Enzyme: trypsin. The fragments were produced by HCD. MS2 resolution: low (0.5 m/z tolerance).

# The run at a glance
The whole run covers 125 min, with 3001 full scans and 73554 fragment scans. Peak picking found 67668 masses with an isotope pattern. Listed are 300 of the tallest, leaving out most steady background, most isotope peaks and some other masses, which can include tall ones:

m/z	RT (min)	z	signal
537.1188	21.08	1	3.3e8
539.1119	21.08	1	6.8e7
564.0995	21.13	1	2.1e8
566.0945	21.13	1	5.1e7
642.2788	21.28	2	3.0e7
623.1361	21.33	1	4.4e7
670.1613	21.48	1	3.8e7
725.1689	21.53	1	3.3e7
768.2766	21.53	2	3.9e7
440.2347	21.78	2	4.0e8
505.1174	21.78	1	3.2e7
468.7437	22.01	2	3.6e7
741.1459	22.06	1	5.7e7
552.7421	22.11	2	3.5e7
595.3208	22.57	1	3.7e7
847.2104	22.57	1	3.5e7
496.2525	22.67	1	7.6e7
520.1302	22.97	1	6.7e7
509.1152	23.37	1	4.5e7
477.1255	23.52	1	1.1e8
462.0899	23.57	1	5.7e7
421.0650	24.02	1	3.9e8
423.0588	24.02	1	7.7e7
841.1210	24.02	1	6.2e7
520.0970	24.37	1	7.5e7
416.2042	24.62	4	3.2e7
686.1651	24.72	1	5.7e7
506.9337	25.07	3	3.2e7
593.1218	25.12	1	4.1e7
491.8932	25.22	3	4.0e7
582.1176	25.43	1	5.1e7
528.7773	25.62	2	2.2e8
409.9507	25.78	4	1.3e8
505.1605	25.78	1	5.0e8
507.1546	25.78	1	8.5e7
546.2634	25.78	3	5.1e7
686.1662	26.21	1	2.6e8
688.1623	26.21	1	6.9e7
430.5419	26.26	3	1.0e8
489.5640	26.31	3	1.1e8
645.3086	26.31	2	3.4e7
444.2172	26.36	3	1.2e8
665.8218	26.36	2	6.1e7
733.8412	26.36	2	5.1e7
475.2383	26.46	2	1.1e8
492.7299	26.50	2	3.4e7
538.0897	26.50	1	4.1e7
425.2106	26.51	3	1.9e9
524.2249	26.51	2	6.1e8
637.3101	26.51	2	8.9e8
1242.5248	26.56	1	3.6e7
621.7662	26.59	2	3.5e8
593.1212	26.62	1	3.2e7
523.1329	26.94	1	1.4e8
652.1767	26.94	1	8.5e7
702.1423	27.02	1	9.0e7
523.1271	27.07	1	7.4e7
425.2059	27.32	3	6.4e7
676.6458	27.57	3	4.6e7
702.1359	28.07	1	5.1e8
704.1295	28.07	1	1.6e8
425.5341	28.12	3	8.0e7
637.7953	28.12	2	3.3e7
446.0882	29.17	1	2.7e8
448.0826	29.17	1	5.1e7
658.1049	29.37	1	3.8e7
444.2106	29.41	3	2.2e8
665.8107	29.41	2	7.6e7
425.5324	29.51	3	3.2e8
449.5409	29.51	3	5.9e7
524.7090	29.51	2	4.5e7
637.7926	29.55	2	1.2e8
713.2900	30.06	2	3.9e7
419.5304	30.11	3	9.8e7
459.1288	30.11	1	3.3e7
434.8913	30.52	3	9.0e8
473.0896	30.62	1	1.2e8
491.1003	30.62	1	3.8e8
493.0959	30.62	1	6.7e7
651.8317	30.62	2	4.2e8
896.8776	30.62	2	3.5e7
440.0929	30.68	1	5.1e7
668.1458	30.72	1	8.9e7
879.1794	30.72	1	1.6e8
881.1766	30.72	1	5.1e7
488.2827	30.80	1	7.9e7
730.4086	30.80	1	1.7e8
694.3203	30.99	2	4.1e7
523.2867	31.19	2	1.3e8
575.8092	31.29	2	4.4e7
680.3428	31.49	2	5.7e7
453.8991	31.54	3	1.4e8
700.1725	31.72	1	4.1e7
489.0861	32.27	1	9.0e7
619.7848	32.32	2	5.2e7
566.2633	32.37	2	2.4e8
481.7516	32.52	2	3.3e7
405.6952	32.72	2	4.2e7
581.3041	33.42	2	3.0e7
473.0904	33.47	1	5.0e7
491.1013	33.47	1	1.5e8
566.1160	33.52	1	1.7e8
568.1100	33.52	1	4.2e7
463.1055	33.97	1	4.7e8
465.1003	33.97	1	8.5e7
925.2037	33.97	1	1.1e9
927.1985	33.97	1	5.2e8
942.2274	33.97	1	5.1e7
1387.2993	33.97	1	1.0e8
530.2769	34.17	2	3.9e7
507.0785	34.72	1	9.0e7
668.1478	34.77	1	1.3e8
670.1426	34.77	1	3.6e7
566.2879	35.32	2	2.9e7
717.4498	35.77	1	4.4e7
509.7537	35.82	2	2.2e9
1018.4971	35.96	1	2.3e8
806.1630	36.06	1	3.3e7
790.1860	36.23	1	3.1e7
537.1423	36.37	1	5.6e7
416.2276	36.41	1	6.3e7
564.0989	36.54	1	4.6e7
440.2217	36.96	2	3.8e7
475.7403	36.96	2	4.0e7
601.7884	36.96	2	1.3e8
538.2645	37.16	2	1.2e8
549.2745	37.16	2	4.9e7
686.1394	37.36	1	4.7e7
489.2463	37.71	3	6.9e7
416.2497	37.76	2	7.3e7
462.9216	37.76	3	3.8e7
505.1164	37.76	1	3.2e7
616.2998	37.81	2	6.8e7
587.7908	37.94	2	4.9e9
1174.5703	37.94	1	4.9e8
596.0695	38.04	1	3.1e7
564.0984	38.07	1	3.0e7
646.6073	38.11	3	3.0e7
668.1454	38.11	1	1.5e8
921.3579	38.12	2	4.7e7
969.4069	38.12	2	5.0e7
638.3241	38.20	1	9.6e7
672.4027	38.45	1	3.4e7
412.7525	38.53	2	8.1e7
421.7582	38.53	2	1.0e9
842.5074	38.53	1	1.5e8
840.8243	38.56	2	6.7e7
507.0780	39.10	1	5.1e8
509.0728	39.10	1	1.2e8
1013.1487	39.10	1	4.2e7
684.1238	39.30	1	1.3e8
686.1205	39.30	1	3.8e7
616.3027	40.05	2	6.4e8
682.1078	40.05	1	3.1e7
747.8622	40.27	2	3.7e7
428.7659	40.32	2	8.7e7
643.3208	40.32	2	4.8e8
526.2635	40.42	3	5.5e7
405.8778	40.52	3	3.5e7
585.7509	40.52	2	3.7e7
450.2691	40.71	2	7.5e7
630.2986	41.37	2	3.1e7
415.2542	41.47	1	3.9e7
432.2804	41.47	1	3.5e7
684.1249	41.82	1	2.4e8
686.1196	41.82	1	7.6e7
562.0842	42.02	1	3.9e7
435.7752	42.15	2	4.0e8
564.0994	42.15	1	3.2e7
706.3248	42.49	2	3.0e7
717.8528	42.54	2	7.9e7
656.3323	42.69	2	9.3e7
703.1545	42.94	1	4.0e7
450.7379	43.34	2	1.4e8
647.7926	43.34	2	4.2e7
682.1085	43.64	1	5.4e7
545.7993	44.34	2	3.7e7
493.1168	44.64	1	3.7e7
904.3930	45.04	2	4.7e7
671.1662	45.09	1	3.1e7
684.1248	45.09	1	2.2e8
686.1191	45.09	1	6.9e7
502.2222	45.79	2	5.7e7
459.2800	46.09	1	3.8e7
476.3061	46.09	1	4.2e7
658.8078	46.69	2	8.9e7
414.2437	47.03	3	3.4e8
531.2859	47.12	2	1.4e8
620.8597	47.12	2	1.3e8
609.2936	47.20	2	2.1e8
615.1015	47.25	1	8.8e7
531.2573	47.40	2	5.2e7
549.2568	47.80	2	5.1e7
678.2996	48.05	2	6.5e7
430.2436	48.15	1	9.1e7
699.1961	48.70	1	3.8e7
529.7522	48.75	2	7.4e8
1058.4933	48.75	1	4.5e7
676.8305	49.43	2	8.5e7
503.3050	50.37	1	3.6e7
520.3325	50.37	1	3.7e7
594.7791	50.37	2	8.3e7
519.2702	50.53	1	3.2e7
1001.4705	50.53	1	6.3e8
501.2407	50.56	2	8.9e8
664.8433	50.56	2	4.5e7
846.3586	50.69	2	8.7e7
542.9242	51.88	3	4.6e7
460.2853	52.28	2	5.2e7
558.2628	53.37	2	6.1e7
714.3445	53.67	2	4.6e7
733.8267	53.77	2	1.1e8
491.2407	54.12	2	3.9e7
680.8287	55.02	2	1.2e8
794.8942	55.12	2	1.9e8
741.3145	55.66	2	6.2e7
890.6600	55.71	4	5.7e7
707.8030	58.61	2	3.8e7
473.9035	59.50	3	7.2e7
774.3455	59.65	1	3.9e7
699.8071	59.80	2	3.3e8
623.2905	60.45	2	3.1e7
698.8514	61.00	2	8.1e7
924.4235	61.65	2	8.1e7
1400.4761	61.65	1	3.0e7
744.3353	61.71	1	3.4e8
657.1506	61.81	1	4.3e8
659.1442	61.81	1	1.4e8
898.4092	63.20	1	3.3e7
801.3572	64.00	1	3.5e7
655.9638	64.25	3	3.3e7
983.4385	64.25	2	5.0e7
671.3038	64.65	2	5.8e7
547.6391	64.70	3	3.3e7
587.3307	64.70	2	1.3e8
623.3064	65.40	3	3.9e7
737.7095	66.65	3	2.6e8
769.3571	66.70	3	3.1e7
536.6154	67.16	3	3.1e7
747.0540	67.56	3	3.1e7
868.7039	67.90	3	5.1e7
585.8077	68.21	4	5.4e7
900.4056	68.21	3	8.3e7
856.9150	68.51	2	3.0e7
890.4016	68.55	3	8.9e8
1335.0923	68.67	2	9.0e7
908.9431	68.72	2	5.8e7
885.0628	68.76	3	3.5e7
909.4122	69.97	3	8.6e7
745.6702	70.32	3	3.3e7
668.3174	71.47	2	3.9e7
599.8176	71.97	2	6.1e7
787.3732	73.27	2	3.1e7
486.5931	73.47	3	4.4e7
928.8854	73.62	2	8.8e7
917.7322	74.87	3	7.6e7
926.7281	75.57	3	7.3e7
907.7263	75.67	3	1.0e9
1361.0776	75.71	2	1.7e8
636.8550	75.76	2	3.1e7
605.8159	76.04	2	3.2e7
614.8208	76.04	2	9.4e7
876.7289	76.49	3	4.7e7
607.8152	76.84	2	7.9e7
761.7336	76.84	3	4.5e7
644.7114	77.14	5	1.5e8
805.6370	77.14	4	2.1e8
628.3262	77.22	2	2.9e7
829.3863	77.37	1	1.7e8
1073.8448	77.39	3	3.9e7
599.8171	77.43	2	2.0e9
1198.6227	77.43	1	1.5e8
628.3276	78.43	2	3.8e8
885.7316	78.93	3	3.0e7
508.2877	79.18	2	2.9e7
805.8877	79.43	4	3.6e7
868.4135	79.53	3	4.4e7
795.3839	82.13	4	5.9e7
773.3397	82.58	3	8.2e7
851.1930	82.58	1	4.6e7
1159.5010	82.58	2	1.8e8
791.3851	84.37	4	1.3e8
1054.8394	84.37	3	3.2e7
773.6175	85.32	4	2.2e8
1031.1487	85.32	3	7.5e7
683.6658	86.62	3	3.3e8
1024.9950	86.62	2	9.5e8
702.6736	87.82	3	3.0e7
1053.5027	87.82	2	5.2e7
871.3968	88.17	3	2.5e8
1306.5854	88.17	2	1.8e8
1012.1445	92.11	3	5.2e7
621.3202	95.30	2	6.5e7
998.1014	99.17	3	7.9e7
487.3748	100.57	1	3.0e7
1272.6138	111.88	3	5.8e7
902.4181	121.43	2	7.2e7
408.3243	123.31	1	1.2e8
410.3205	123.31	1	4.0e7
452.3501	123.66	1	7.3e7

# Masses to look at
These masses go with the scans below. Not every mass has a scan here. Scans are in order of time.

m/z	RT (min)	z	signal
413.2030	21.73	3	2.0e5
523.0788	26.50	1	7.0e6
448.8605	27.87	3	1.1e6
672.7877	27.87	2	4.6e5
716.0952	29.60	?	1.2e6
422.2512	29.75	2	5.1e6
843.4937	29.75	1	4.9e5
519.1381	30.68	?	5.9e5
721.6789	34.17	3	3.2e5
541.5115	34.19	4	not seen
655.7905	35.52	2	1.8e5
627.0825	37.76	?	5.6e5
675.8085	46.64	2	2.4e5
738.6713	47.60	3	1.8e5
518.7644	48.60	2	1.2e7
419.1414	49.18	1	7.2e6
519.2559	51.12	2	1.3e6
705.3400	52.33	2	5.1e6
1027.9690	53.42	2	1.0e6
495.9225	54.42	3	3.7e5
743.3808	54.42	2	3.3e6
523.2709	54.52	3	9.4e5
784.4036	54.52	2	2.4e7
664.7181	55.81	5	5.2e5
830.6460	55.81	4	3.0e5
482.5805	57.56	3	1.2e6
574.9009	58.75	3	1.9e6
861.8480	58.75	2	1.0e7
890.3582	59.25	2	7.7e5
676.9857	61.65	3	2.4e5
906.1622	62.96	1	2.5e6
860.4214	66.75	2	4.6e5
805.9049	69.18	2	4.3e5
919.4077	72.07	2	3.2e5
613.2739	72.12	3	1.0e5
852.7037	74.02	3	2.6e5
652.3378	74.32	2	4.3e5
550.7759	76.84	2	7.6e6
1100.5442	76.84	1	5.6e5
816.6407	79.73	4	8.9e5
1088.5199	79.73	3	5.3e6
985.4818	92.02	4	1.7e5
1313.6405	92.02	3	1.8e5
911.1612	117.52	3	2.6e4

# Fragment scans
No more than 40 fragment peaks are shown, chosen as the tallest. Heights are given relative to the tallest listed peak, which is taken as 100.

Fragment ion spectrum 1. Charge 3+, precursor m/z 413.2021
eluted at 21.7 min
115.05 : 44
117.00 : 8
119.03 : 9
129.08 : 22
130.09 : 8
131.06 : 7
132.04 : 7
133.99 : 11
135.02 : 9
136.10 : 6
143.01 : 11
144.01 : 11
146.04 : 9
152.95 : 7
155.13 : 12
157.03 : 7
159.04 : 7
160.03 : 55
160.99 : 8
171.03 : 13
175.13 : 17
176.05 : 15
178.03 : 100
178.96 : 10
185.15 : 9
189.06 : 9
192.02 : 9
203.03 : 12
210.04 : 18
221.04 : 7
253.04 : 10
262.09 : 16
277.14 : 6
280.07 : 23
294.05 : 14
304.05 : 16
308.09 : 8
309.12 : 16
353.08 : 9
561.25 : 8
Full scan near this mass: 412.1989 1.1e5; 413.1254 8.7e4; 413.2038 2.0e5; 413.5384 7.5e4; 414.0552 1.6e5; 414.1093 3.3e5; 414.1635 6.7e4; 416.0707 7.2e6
Peak identities: {"175.13": "y1", "304.05": "y2", "561.25": "y5", "157.03": "y1-H2O", "309.12": "b3-H2O"}
Sequence: NPDRPPGAEER
Estimated confidence: moderate

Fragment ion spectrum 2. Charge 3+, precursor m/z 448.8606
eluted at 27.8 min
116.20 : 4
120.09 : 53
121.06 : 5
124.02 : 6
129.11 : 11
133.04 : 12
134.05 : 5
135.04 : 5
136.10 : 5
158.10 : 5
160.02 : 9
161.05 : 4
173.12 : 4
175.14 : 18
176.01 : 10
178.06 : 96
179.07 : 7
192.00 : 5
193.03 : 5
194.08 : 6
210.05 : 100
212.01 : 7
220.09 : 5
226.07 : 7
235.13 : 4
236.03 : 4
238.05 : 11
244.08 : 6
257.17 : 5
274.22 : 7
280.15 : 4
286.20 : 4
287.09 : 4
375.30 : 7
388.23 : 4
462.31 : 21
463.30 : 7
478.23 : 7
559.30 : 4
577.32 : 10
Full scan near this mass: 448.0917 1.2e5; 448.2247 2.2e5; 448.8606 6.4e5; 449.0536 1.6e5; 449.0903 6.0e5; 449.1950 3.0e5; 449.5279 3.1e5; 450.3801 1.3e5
Peak identities: {"175.14": "y1", "274.22": "y2", "375.30": "y3", "462.31": "y4", "577.32": "y5", "244.08": "b2", "158.10": "y1-NH3", "257.17": "y2-NH3", "120.09": "immonium F", "463.30": "y4 13C"}
Sequence: DKGC[Carbamidomethyl]C[Carbamidomethyl]FDSTVR
Estimated confidence: very high

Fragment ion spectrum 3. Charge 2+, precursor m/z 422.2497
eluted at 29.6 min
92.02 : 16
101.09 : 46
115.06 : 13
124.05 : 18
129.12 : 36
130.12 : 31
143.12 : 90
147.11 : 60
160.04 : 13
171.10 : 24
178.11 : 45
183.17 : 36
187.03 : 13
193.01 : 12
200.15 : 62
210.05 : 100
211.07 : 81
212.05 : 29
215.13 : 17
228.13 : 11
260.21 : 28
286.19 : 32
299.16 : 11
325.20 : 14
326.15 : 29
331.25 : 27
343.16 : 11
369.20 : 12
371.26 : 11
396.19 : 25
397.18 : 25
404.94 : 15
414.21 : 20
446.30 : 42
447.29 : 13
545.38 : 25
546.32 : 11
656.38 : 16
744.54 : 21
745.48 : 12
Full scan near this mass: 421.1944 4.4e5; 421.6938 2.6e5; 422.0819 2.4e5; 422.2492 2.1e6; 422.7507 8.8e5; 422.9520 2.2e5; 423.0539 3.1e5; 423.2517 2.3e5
Peak identities: {"147.11": "y1", "260.21": "y2", "331.25": "y3", "446.30": "y4", "545.38": "y5", "744.54": "y7", "171.10": "b2", "299.16": "b3", "129.12": "y1-H2O", "656.38": "y6-NH3", "143.12": "a2", "447.29": "y4 13C", "546.32": "y5 13C", "745.48": "y7 13C"}
Sequence: VAQVDALK
Estimated confidence: very high

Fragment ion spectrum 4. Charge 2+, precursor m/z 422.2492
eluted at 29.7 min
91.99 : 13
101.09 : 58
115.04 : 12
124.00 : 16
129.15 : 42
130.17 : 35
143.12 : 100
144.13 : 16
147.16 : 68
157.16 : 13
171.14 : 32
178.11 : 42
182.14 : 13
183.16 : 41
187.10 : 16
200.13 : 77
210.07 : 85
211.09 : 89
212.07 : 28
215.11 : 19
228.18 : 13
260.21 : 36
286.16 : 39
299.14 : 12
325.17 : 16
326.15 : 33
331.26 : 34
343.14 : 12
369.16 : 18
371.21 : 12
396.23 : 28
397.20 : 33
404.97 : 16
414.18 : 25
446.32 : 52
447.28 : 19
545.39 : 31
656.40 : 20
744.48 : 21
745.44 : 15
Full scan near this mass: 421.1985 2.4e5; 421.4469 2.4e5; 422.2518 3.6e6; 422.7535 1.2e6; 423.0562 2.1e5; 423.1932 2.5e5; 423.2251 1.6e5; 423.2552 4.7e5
The same precursor as scan 3 and at about the same time. Shared peaks include that scan's b2, b3, y1, y2, y3, y4, y5 and y7.
Peak identities: {"147.16": "y1", "260.21": "y2", "331.26": "y3", "446.32": "y4", "545.39": "y5", "744.48": "y7", "171.14": "b2", "299.14": "b3", "129.15": "y1-H2O", "656.40": "y6-NH3", "143.12": "a2", "447.28": "y4 13C"}
Sequence: VAQVDALK
Estimated confidence: very high

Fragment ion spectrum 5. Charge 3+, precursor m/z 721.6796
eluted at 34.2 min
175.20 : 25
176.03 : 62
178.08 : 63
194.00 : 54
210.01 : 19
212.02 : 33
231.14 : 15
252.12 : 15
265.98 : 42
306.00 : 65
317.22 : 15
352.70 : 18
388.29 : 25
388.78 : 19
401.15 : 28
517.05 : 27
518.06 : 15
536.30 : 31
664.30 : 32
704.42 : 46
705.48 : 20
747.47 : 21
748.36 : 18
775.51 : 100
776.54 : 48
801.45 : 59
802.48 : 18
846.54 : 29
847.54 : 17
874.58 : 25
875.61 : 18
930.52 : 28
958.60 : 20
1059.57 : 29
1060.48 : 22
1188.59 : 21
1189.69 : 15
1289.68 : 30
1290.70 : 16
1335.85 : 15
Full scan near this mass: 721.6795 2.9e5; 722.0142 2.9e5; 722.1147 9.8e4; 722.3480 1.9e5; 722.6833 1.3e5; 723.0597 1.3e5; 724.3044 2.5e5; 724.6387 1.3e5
Peak identities: {"175.20": "y1", "664.30": "y5", "801.45": "y6", "930.52": "y7", "1059.57": "y8", "1188.59": "y9", "1289.68": "y10", "536.30": "b6", "317.22": "b7^2+", "704.42": "b8", "352.70": "b8^2+", "775.51": "b9", "388.29": "b9^2+", "874.58": "b10", "958.60": "b11-NH3", "747.47": "a9", "705.48": "b8 13C", "776.54": "b9 13C", "802.48": "y6 13C", "1060.48": "y8 13C", "1189.69": "y9 13C", "1290.70": "y10 13C"}
Sequence: RPGPGAPAAVTEEEHC[Carbamidomethyl]TVER
Estimated confidence: very high

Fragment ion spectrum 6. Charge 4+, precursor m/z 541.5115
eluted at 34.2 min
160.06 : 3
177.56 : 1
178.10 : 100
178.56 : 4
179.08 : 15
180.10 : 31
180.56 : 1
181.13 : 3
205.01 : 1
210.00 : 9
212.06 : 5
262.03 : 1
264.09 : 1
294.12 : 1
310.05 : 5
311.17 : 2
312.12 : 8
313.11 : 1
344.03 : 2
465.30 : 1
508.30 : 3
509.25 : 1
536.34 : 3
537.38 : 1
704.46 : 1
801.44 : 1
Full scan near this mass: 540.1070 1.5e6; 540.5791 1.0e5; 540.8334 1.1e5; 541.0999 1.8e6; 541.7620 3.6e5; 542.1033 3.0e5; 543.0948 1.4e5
Peak identities: {"465.30": "b5", "536.34": "b6", "704.46": "b8", "508.30": "a6", "537.38": "b6 13C"}
Sequence: RPGPGAPAAVTEEEHC[Carbamidomethyl]TVER
Estimated confidence: high

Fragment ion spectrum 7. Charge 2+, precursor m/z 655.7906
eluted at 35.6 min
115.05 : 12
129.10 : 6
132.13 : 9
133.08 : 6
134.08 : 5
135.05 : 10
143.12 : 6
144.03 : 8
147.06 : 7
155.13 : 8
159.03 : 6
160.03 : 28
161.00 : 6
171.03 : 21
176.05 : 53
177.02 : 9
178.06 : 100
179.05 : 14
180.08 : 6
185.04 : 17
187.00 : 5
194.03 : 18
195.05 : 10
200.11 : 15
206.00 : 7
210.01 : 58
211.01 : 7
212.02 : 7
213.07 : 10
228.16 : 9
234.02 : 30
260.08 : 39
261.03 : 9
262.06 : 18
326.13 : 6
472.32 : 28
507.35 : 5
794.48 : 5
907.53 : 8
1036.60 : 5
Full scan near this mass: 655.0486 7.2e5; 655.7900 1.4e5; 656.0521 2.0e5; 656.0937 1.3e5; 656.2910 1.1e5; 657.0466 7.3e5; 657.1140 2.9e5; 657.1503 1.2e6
Peak identities: {"147.06": "y1", "260.08": "y2", "507.35": "y4", "794.48": "y7", "907.53": "y8", "1036.60": "y9", "129.10": "y1-H2O"}
Sequence: NC[Carbamidomethyl]ELDATC[Carbamidomethyl]SIK
Estimated confidence: high

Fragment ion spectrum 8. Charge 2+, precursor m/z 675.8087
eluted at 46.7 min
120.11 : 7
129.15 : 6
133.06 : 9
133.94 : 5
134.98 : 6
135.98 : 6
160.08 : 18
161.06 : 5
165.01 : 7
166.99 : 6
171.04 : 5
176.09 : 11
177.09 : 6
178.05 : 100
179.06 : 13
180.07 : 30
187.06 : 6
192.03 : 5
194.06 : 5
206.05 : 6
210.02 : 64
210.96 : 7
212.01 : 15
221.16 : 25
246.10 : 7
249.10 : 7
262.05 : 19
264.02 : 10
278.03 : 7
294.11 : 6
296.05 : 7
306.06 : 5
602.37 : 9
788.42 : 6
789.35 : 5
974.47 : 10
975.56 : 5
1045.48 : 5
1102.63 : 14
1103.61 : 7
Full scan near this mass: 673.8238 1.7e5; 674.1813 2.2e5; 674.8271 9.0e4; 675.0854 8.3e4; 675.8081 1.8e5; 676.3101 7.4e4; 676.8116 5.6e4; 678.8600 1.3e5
Peak identities: {"602.37": "y5", "788.42": "y7", "974.47": "y9", "1045.48": "y10", "1102.63": "y11", "249.10": "b2", "306.06": "b3", "221.16": "a2", "278.03": "a3", "120.11": "immonium F", "975.56": "y9 13C", "1103.61": "y11 13C"}
Sequence: TFGAGEADC[Carbamidomethyl]GLRP
Estimated confidence: high

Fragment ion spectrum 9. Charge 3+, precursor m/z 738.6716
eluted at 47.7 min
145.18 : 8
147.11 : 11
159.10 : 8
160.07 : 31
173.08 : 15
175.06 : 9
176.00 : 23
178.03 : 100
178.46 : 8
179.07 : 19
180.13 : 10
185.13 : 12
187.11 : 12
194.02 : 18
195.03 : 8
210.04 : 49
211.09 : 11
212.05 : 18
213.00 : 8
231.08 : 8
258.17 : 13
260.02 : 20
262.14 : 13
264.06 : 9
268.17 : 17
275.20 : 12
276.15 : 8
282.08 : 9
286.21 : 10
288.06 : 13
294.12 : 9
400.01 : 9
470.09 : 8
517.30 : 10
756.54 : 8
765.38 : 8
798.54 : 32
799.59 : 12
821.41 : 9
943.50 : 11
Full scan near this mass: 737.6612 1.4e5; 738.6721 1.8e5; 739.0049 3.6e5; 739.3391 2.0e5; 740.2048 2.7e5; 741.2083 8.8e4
Peak identities: {"147.11": "y1", "275.20": "y2", "517.30": "y4", "798.54": "y7", "821.41": "y15^2+", "173.08": "b2", "288.06": "b3", "258.17": "y2-NH3", "260.02": "a3", "799.59": "y7 13C"}
Sequence: N[Deamidated]GDPSTLC[Carbamidomethyl]SGDSSHPALLEQK
Estimated confidence: moderate

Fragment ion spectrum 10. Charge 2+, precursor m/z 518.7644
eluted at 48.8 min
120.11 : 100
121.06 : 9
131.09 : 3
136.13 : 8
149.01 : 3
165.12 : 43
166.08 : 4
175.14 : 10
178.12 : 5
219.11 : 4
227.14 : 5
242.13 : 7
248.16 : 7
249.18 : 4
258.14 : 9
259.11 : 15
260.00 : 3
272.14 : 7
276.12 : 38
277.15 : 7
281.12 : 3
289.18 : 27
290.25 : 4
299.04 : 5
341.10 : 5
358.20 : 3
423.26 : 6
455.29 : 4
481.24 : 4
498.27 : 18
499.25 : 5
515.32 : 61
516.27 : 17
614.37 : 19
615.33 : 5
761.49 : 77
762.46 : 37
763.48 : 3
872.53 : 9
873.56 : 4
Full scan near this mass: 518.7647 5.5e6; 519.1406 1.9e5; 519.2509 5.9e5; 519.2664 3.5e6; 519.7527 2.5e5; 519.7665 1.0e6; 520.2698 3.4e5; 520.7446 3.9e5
Peak identities: {"175.14": "y1", "289.18": "y2", "515.32": "y4", "614.37": "y5", "761.49": "y6", "276.12": "b2", "423.26": "b3", "272.14": "y2-NH3", "498.27": "y4-NH3", "872.53": "y7-NH3", "258.14": "b2-H2O", "259.11": "b2-NH3", "248.16": "a2", "499.25": "y4-NH3 13C", "516.27": "y4 13C", "615.33": "y5 13C", "762.46": "y6 13C", "873.56": "y7-NH3 13C"}
Sequence: FQFVPENR
Estimated confidence: very high

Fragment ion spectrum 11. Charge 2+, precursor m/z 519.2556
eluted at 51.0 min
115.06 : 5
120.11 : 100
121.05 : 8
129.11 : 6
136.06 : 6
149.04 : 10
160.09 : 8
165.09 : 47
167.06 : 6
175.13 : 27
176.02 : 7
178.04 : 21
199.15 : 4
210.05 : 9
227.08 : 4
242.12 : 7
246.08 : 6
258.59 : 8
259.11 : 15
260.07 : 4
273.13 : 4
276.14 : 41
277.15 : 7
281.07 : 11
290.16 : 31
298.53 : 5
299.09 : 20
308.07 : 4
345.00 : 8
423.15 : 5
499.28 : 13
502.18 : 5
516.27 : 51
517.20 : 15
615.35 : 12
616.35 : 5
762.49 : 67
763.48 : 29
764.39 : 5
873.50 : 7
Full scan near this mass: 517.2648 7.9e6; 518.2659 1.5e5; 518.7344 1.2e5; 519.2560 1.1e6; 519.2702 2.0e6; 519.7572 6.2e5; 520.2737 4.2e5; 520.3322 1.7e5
Against scan 10, this peptide measures about 0.98 Da heavier. Shared peaks include that scan's b2, b3 and y1.
Peak identities: {"175.13": "y1", "290.16": "y2", "516.27": "y4", "258.59": "y4^2+", "615.35": "y5", "762.49": "y6", "276.14": "b2", "423.15": "b3", "273.13": "y2-NH3", "499.28": "y4-NH3", "873.50": "y7-NH3", "259.11": "b2-NH3", "517.20": "y4 13C", "616.35": "y5 13C", "763.48": "y6 13C"}
Sequence: FQFVPEN[Deamidated]R
Estimated confidence: very high

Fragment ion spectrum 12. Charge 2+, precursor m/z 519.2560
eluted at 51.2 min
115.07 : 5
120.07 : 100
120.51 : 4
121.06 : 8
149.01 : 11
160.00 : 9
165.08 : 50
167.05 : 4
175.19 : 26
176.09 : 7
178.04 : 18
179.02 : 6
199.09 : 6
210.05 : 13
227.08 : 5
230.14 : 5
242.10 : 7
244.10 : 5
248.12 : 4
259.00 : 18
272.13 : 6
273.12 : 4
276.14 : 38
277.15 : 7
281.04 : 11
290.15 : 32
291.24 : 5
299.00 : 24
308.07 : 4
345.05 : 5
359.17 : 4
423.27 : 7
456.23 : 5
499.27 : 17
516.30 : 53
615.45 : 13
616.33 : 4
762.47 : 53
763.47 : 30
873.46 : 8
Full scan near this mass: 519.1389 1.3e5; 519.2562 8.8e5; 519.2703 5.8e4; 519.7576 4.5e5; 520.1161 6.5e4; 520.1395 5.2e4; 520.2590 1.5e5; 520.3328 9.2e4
Same precursor as scan 11 and at about the same time. Shared peaks include that scan's b2, b3, y1, y2, y4, y5 and y6.
Peak identities: {"175.19": "y1", "290.15": "y2", "516.30": "y4", "615.45": "y5", "762.47": "y6", "276.14": "b2", "423.27": "b3", "272.13": "y2-H2O", "499.27": "y4-NH3", "873.46": "y7-NH3", "248.12": "a2", "259.00": "y4^2+ or b2-NH3", "616.33": "y5 13C", "763.47": "y6 13C"}
Sequence: FQFVPEN[Deamidated]R
Estimated confidence: very high

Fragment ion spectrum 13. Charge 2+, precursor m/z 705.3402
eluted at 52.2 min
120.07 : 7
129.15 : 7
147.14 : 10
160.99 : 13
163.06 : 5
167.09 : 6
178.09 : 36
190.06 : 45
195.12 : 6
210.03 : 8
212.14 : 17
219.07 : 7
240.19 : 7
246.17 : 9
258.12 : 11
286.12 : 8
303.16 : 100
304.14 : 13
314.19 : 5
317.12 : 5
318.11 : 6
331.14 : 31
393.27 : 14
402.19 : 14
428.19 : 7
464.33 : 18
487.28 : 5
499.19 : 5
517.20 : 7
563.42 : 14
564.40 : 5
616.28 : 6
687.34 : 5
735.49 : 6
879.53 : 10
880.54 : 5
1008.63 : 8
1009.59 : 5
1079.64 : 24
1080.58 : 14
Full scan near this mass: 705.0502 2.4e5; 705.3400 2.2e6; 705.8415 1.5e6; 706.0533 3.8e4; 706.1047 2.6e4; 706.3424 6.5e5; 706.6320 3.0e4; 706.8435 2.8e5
Peak identities: {"147.14": "y1", "246.17": "y2", "393.27": "y3", "464.33": "y4", "563.42": "y5", "735.49": "y7", "879.53": "y9", "1008.63": "y10", "1079.64": "y11", "331.14": "b2", "402.19": "b3", "129.15": "y1-H2O", "314.19": "b2-NH3", "190.06": "a1", "303.16": "a2", "120.07": "immonium F", "564.40": "y5 13C", "880.54": "y9 13C", "1009.59": "y10 13C", "1080.58": "y11 13C"}
Sequence: [Carbamidomethyl]-C[Carbamidomethyl]LAEGSGDVAFVK
Estimated confidence: low

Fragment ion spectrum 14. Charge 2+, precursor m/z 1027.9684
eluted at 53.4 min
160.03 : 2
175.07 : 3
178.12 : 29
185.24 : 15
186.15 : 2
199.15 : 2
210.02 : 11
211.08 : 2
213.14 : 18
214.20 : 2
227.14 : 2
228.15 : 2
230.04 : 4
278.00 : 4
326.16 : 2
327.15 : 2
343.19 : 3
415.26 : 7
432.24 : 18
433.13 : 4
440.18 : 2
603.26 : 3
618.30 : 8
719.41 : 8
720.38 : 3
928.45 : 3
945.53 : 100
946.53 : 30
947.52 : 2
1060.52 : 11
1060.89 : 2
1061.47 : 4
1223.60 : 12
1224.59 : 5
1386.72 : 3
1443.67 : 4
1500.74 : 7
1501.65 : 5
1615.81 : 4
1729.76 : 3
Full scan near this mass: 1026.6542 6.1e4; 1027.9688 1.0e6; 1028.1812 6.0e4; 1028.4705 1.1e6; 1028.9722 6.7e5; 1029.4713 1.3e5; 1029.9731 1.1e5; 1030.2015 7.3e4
Peak identities: {"175.07": "y1", "432.24": "y4", "618.30": "y6", "719.41": "y7", "945.53": "y9", "1060.52": "y10", "1223.60": "y11", "1386.72": "y12", "1443.67": "y13", "1500.74": "y14", "1615.81": "y15", "1729.76": "y16", "213.14": "b2", "326.16": "b3", "415.26": "y4-NH3", "928.45": "y9-NH3", "185.24": "a2", "433.13": "y4 13C", "720.38": "y7 13C", "946.53": "y9 13C", "1224.59": "y11 13C", "1501.65": "y14 13C"}
Sequence: VLLNDGGYYDPETGEP[Oxidation]GSR
Estimated confidence: moderate

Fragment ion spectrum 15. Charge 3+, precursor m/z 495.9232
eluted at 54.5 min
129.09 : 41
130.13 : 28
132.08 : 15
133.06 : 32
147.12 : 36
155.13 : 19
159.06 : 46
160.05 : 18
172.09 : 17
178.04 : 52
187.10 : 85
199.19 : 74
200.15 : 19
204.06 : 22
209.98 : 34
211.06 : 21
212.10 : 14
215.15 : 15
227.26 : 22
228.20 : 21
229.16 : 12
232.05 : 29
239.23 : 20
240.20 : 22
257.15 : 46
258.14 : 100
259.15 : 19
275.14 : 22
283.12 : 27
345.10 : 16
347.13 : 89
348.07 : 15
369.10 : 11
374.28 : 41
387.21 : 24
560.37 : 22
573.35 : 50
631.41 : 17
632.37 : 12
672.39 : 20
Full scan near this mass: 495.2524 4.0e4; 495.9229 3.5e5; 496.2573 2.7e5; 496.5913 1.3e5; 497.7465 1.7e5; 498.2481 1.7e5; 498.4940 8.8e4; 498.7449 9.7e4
Peak identities: {"147.12": "y1", "275.14": "y2", "374.28": "y3", "560.37": "y4", "631.41": "y5", "227.26": "b2", "387.21": "b3", "573.35": "b5", "129.09": "y1-H2O", "257.15": "y2-H2O", "199.19": "a2", "159.06": "immonium W"}
Sequence: LIC[Carbamidomethyl]ADPGQAWVQK
Estimated confidence: very high

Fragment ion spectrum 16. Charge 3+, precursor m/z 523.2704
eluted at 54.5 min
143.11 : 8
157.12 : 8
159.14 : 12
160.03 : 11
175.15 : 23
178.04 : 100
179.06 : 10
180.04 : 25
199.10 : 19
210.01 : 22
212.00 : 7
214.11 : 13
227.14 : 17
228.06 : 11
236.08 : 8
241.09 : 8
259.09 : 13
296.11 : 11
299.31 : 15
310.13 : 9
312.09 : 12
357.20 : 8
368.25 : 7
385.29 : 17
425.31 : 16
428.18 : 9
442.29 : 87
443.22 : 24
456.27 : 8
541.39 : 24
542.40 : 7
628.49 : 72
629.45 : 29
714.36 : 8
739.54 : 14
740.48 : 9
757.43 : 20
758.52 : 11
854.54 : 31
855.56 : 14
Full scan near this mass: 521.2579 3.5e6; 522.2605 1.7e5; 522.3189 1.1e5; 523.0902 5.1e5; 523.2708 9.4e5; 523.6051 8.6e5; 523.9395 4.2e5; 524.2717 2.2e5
Peak identities: {"175.15": "y1", "385.29": "y3", "442.29": "y4", "541.39": "y5", "628.49": "y6", "757.43": "y7", "854.54": "y8", "157.12": "b2", "214.11": "b3", "456.27": "b5", "714.36": "b7", "368.25": "y3-NH3", "425.31": "y4-NH3", "443.22": "y4 13C", "542.40": "y5 13C", "629.45": "y6 13C", "758.52": "y7 13C", "855.56": "y8 13C"}
Sequence: VGGLEEEPESVGPLR
Estimated confidence: very high

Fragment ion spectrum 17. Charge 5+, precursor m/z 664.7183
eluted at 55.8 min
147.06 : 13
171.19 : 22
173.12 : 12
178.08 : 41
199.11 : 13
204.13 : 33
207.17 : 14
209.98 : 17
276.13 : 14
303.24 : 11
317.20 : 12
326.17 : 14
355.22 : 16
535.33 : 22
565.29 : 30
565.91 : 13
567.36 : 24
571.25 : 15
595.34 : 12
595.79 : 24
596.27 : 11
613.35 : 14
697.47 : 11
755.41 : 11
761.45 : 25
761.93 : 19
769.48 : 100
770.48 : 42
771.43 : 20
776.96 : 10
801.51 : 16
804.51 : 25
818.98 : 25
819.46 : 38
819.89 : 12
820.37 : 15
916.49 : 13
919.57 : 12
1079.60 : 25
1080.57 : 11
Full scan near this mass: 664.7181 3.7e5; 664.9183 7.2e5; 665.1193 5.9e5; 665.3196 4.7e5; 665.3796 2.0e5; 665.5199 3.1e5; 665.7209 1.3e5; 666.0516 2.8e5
Peak identities: {"147.06": "y1", "204.13": "y2", "317.20": "y3", "535.33": "y5", "801.51": "y7", "916.49": "y8", "1079.60": "y9", "199.11": "b2", "355.22": "b3", "178.08": "b3^2+", "567.36": "b5", "769.48": "b7", "761.45": "b14^2+", "818.98": "b15^2+", "171.19": "a2", "770.48": "b7 13C", "1080.57": "y9 13C"}
Sequence: VVRPDSDLGERPAEDNQSFQYDHEAFLGK
Estimated confidence: high

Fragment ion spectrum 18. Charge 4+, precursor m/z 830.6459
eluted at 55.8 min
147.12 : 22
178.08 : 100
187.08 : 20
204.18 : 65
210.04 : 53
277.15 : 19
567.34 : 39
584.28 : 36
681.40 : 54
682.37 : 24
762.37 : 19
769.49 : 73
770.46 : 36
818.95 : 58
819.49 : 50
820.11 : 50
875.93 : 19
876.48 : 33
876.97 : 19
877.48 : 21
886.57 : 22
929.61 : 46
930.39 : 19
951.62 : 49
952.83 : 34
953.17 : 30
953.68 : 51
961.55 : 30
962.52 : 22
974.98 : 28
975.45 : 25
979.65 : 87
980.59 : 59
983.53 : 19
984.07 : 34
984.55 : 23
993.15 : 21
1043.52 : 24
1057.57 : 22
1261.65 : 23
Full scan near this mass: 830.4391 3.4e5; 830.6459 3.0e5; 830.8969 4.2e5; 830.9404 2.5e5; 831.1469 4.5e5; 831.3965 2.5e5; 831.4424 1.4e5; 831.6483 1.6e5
Same neutral mass as scan 17, in a different charge state and at about the same time. The peaks in common include scan 17's b3^2+, b5, b7, b15^2+, y1 and y2.
Peak identities: {"147.12": "y1", "204.18": "y2", "178.08": "b3^2+", "567.34": "b5", "769.49": "b7", "818.95": "b15^2+", "875.93": "b16^2+", "584.28": "b16^3+", "983.53": "b18^2+", "953.17": "b25^3+", "187.08": "y2-NH3", "770.46": "b7 13C"}
Sequence: VVRPDSDLGERPAEDNQSFQYDHEAFLGK
Estimated confidence: high

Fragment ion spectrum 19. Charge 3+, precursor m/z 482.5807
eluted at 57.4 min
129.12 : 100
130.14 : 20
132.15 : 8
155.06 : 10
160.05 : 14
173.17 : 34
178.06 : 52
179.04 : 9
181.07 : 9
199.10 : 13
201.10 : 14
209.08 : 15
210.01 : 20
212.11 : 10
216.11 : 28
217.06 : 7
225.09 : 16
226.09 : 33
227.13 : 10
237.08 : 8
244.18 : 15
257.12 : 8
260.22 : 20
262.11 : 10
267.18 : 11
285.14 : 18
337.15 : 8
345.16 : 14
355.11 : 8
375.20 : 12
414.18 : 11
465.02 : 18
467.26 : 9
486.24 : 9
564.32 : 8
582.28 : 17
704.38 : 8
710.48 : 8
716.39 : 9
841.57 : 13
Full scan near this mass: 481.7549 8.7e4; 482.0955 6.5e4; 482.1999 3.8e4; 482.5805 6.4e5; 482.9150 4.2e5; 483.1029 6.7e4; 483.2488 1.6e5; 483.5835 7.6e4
Peak identities: {"132.15": "y1", "260.22": "y2", "375.20": "y3", "704.38": "y6", "841.57": "y7", "201.10": "b2", "173.17": "a2"}
Sequence: LSQEFHSLEDKL
Estimated confidence: very high

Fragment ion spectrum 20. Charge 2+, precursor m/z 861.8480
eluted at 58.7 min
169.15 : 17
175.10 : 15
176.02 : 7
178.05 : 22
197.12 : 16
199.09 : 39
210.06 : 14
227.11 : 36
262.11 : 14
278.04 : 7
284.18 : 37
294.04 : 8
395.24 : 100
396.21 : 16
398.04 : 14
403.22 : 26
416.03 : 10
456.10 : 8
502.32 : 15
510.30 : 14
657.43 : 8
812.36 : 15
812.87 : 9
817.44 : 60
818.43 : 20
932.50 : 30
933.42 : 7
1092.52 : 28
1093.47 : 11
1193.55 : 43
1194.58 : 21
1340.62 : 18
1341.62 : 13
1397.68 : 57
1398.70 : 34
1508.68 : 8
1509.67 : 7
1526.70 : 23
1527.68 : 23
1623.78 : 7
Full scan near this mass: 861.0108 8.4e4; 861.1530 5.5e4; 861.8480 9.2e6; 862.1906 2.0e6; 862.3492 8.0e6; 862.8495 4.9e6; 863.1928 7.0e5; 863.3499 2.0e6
Peak identities: {"175.10": "y1", "395.24": "y3", "510.30": "y4", "657.43": "y5", "817.44": "y6", "932.50": "y7", "1092.52": "y8", "1193.55": "y9", "1340.62": "y10", "1397.68": "y11", "1526.70": "y12", "1623.78": "y13", "812.36": "y13^2+", "197.12": "b2", "1508.68": "y12-H2O", "169.15": "a2", "502.32": "a5", "396.21": "y3 13C", "818.43": "y6 13C", "933.42": "y7 13C", "1093.47": "y8 13C", "1194.58": "y9 13C", "1341.62": "y10 13C", "1398.70": "y11 13C", "1527.68": "y12 13C"}
Sequence: VPEGFTC[Carbamidomethyl]DC[Carbamidomethyl]FDGYR
Estimated confidence: very high

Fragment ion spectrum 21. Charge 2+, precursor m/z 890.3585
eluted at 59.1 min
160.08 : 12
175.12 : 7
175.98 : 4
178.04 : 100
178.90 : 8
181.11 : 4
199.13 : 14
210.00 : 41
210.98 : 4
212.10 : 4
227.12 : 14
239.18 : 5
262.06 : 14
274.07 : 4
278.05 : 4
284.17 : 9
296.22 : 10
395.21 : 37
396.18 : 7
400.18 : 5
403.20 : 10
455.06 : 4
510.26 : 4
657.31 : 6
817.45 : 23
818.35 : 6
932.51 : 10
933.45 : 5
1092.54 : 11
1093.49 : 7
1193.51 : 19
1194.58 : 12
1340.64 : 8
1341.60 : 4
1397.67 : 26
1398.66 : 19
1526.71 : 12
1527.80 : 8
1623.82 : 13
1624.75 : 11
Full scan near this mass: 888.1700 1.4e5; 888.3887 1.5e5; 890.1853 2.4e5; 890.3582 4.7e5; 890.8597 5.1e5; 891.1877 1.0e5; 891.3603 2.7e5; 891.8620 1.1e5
Peak identities: nothing assigned
Sequence: unidentified

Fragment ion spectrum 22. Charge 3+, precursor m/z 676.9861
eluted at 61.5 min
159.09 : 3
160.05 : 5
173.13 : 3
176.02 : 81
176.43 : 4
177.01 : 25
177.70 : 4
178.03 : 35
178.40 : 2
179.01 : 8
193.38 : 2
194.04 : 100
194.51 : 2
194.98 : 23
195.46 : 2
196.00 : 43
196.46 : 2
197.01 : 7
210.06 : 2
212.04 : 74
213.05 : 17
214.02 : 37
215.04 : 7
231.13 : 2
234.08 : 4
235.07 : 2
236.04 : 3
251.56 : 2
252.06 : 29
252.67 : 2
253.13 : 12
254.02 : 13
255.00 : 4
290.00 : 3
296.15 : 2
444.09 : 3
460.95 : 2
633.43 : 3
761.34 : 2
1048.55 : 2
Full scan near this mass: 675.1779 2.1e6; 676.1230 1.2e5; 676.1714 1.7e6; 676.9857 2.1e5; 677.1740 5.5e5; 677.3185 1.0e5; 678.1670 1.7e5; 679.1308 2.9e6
Peak identities: {"633.43": "y7", "1048.55": "y11", "214.02": "y2-H2O", "173.13": "a2", "159.09": "immonium W"}
Sequence: TVC[Carbamidomethyl]YITGWGETQGTSGVGR
Estimated confidence: low

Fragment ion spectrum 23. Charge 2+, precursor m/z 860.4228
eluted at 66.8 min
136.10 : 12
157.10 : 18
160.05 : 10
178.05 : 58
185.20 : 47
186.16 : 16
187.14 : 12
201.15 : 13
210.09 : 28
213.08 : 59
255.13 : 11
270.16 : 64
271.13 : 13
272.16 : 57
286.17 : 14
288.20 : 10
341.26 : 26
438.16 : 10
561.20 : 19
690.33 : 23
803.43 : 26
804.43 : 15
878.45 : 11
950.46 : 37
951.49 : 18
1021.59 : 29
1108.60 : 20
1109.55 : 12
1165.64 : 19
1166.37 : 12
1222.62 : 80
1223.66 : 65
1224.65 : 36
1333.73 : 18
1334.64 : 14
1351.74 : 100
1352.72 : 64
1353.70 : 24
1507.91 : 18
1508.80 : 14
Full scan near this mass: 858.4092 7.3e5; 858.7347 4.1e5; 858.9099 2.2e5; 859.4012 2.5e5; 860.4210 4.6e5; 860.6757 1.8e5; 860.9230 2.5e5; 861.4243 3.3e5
Peak identities: {"272.16": "y2", "561.20": "y4", "690.33": "y5", "803.43": "y6", "950.46": "y7", "1021.59": "y8", "1108.60": "y9", "1165.64": "y10", "1222.62": "y11", "1351.74": "y12", "1507.91": "y14", "213.08": "b2", "270.16": "b3", "157.10": "y1-H2O", "255.13": "y2-NH3", "1333.73": "y12-H2O", "185.20": "a2", "341.26": "a4", "804.43": "y6 13C", "951.49": "y7 13C", "1109.55": "y9 13C", "1223.66": "y11 13C", "1334.64": "y12-H2O 13C", "1352.72": "y12 13C", "1508.80": "y14 13C"}
Sequence: VLGVEGGSAFLEC[Carbamidomethyl]EPR
Estimated confidence: very high

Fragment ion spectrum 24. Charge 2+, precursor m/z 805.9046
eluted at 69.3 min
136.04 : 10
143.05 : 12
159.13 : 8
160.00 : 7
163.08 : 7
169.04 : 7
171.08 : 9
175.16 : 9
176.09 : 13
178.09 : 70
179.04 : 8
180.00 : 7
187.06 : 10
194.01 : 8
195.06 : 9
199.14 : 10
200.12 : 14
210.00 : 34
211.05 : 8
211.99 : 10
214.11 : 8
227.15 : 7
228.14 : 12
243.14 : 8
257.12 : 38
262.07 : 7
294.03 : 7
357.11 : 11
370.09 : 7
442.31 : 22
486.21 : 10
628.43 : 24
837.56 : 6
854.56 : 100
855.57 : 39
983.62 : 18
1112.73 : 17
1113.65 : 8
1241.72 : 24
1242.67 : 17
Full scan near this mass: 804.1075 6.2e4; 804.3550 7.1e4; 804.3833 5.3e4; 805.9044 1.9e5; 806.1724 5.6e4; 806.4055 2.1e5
Against scan 16, the neutral mass is about 43.01 Da heavier. Shared peaks include that scan's y1, y4 and y8. Shifted by that mass: that scan's b2 to 200.12, b3 to 257.12.
Peak identities: {"175.16": "y1", "442.31": "y4", "854.56": "y8", "983.62": "y9", "1112.73": "y10", "1241.72": "y11", "143.05": "b1", "200.12": "b2", "257.12": "b3", "370.09": "b4", "837.56": "y8-NH3", "628.43": "y6 or b6", "855.57": "y8 13C", "1113.65": "y10 13C", "1242.67": "y11 13C"}
Sequence: [Carbamyl]-VGGLEEEPESVGPLR
Estimated confidence: high

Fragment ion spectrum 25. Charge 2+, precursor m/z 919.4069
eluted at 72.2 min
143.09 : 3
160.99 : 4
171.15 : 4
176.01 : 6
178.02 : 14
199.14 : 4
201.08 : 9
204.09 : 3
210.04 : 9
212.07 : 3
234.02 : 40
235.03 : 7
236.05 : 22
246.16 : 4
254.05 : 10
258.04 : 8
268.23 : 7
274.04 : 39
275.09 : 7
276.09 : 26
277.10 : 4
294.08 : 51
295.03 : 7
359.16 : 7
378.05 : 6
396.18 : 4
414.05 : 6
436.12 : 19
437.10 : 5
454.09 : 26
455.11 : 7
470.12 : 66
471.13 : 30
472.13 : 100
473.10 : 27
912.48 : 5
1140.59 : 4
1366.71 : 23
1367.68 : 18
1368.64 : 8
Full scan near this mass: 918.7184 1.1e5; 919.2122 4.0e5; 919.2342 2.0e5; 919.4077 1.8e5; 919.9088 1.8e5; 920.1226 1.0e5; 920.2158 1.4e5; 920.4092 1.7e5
Peak identities: {"274.04": "y2", "912.48": "y7", "1140.59": "y9", "1366.71": "y11", "199.14": "b2", "359.16": "b3", "472.13": "b4", "454.09": "b4-H2O", "171.15": "a2", "455.11": "b4-H2O 13C", "473.10": "b4 13C", "1367.68": "y11 13C"}
Sequence: TPC[Carbamidomethyl]IPEIDDSEFC[Carbamidomethyl]VR
Estimated confidence: high

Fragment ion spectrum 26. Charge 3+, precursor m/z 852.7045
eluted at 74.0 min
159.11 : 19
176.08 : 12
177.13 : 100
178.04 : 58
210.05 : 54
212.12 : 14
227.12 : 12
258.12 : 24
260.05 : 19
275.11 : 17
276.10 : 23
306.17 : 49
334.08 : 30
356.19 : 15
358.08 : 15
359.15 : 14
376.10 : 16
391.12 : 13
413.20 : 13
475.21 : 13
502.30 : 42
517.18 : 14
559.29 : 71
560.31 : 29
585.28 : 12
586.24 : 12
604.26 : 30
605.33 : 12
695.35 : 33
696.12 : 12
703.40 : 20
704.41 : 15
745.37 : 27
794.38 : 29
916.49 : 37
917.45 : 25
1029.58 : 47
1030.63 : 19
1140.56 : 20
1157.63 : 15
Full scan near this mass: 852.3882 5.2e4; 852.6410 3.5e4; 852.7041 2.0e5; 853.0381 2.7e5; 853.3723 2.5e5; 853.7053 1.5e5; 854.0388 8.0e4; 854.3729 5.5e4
Peak identities: {"276.10": "y2", "502.30": "y4", "559.29": "y5", "745.37": "y6", "916.49": "y8", "1029.58": "y9", "1157.63": "y10", "334.08": "b2", "391.12": "b3", "794.38": "b7", "258.12": "y2-H2O", "1140.56": "y10-NH3", "517.18": "b5-H2O", "177.13": "a1", "306.17": "a2", "695.35": "y12^2+ or b6", "159.11": "immonium W", "560.31": "y5 13C", "917.45": "y8 13C", "1030.63": "y9 13C"}
Sequence: [Carbamidomethyl]-FEGSGC[Carbamidomethyl]VVC[Carbamidomethyl]NTMQLGNWGPEEK
Estimated confidence: moderate

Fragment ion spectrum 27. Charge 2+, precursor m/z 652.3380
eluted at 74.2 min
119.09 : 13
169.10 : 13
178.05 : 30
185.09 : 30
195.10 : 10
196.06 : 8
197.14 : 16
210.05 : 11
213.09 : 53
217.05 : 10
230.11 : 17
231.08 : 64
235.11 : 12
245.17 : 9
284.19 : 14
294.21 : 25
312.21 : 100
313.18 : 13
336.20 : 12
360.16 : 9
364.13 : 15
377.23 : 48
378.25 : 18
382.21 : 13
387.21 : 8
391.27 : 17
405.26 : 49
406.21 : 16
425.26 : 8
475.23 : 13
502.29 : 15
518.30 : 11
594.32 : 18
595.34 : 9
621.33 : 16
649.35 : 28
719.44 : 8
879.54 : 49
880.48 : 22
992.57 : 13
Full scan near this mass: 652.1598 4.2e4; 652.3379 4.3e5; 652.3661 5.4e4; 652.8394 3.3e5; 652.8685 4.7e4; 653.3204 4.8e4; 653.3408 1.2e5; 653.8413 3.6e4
Peak identities: {"231.08": "y2", "378.25": "y3", "475.23": "y4", "879.54": "y8", "992.57": "y9", "213.09": "b2", "312.21": "b3", "425.26": "b4", "360.16": "y3-H2O", "594.32": "y5-H2O", "195.10": "b2-H2O", "294.21": "b3-H2O", "185.09": "a2", "284.19": "a3", "880.48": "y8 13C"}
Sequence: DPVIPGIHPFPD
Estimated confidence: very high

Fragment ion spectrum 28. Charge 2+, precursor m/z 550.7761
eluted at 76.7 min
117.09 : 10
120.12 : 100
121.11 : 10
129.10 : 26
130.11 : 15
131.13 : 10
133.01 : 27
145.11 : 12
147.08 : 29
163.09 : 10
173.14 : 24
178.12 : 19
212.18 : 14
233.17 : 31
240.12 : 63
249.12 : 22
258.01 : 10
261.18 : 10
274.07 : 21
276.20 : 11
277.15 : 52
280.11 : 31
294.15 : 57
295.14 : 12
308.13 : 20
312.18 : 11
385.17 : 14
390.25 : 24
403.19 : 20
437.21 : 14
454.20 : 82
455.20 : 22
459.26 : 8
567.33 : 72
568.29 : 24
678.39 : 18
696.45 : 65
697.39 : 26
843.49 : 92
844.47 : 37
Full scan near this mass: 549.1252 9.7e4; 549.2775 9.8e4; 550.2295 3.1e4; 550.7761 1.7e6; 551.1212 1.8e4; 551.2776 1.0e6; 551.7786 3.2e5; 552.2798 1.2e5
Peak identities: {"147.08": "y1", "294.15": "y2", "454.20": "y3", "567.33": "y4", "696.45": "y5", "843.49": "y6", "145.11": "b2", "258.01": "b3", "129.10": "y1-H2O", "276.20": "y2-H2O", "277.15": "y2-NH3", "437.21": "y3-NH3", "240.12": "b3-H2O", "117.09": "a2", "120.12": "immonium F", "455.20": "y3 13C", "568.29": "y4 13C", "697.39": "y5 13C", "844.47": "y6 13C"}
Sequence: GSLFEIC[Carbamidomethyl]FK
Estimated confidence: very high

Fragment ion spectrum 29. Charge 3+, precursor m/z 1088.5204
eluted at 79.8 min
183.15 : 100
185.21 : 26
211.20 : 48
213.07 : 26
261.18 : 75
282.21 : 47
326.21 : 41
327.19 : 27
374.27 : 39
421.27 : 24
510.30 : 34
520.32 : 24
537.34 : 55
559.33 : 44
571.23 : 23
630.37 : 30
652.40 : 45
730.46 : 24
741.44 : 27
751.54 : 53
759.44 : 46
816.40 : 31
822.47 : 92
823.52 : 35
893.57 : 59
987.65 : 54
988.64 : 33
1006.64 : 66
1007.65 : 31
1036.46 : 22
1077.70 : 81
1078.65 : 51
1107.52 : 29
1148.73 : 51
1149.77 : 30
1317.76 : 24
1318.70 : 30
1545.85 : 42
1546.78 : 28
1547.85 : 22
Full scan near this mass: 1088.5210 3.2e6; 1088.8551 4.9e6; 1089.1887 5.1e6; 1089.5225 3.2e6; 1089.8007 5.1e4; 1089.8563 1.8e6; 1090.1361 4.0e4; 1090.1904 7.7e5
Peak identities: {"261.18": "y2", "374.27": "y3", "537.34": "y4", "652.40": "y5", "751.54": "y6", "822.47": "y7", "893.57": "y8", "1006.64": "y9", "1077.70": "y10", "1148.73": "y11", "326.21": "b3", "510.30": "b5", "730.46": "b7", "987.65": "b9", "1545.85": "b14", "520.32": "y4-NH3", "211.20": "b2-H2O", "823.52": "y7 13C", "988.64": "b9 13C", "1007.65": "y9 13C", "1078.65": "y10 13C", "1149.77": "y11 13C", "1546.78": "b14 13C"}
Sequence: LDPIAGYKEPAC[Carbamidomethyl]DDPDTEQAALAAVDYINK
Estimated confidence: very high

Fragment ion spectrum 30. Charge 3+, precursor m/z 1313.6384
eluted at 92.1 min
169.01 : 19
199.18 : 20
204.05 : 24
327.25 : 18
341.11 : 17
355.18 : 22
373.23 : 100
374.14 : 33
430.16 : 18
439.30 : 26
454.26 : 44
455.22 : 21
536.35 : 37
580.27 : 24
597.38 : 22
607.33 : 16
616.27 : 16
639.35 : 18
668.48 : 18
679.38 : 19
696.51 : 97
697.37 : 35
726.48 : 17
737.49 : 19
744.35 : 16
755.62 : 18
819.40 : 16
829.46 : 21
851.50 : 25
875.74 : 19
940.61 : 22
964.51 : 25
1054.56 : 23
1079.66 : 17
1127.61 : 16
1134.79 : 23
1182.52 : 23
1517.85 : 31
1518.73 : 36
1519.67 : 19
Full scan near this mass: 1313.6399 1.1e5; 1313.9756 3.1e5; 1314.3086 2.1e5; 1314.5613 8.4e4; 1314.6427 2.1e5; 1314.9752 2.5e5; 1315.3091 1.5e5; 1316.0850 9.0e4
Peak identities: {"373.23": "y3", "536.35": "y4", "607.33": "y5", "851.50": "y7", "964.51": "y8", "1127.61": "y9", "1517.85": "y12", "597.38": "b6", "696.51": "b7", "1134.79": "b11", "355.18": "y3-H2O", "679.38": "b7-NH3", "668.48": "a7", "374.14": "y3 13C", "697.37": "b7 13C", "1518.73": "y12 13C"}
Sequence: KNPSGLVPVLETSQGQLIC[Carbamidomethyl]ESAITC[Carbamidomethyl]EYLDEAYPEK
Estimated confidence: high

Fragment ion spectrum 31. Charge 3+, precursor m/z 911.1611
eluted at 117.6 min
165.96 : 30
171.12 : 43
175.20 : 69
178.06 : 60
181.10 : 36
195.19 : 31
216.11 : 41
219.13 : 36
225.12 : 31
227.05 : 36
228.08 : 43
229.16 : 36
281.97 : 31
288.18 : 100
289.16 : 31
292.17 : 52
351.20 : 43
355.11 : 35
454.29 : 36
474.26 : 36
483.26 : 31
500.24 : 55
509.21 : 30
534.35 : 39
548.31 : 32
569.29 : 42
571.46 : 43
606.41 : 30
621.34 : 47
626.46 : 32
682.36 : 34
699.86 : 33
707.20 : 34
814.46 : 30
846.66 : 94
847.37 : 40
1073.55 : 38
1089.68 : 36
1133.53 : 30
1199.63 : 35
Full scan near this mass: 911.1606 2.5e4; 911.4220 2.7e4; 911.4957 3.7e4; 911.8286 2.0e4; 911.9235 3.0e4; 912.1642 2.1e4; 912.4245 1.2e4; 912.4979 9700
Peak identities: nothing assigned
Sequence: unidentified

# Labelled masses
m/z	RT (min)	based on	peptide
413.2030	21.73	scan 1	NPDRPPGAEER (uncertain)
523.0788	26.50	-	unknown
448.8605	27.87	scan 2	DKGC[Carbamidomethyl]C[Carbamidomethyl]FDSTVR
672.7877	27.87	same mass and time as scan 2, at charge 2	DKGC[Carbamidomethyl]C[Carbamidomethyl]FDSTVR
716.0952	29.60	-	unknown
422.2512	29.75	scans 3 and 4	VAQVDALK
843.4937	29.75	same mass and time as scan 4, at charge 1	VAQVDALK
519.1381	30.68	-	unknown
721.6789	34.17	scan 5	RPGPGAPAAVTEEEHC[Carbamidomethyl]TVER
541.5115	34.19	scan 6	RPGPGAPAAVTEEEHC[Carbamidomethyl]TVER
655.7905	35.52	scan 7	NC[Carbamidomethyl]ELDATC[Carbamidomethyl]SIK
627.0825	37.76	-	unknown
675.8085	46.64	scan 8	TFGAGEADC[Carbamidomethyl]GLRP
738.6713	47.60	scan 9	N[Deamidated]GDPSTLC[Carbamidomethyl]SGDSSHPALLEQK (uncertain)
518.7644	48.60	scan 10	FQFVPENR
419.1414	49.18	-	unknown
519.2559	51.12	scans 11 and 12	FQFVPEN[Deamidated]R
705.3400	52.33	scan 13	[Carbamidomethyl]-C[Carbamidomethyl]LAEGSGDVAFVK (only a guess)
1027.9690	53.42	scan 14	VLLNDGGYYDPETGEP[Oxidation]GSR (uncertain)
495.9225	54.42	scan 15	LIC[Carbamidomethyl]ADPGQAWVQK
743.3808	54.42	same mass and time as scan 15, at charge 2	LIC[Carbamidomethyl]ADPGQAWVQK
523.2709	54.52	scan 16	VGGLEEEPESVGPLR
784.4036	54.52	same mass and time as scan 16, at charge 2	VGGLEEEPESVGPLR
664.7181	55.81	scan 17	VVRPDSDLGERPAEDNQSFQYDHEAFLGK
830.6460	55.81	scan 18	VVRPDSDLGERPAEDNQSFQYDHEAFLGK
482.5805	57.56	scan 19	LSQEFHSLEDKL
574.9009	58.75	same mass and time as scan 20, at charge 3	VPEGFTC[Carbamidomethyl]DC[Carbamidomethyl]FDGYR
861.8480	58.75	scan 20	VPEGFTC[Carbamidomethyl]DC[Carbamidomethyl]FDGYR
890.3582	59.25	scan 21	unknown
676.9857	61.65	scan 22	TVC[Carbamidomethyl]YITGWGETQGTSGVGR (uncertain)
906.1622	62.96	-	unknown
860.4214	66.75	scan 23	VLGVEGGSAFLEC[Carbamidomethyl]EPR
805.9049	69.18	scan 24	[Carbamyl]-VGGLEEEPESVGPLR
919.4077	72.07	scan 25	TPC[Carbamidomethyl]IPEIDDSEFC[Carbamidomethyl]VR
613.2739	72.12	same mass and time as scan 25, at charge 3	TPC[Carbamidomethyl]IPEIDDSEFC[Carbamidomethyl]VR
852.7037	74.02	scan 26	[Carbamidomethyl]-FEGSGC[Carbamidomethyl]VVC[Carbamidomethyl]NTMQLGNWGPEEK (uncertain)
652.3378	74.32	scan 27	DPVIPGIHPFPD
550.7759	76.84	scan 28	GSLFEIC[Carbamidomethyl]FK
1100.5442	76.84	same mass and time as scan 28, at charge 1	GSLFEIC[Carbamidomethyl]FK
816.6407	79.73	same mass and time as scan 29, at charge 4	LDPIAGYKEPAC[Carbamidomethyl]DDPDTEQAALAAVDYINK
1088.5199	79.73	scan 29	LDPIAGYKEPAC[Carbamidomethyl]DDPDTEQAALAAVDYINK
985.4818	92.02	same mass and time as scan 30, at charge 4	KNPSGLVPVLETSQGQLIC[Carbamidomethyl]ESAITC[Carbamidomethyl]EYLDEAYPEK
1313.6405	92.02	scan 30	KNPSGLVPVLETSQGQLIC[Carbamidomethyl]ESAITC[Carbamidomethyl]EYLDEAYPEK
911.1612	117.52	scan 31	unknown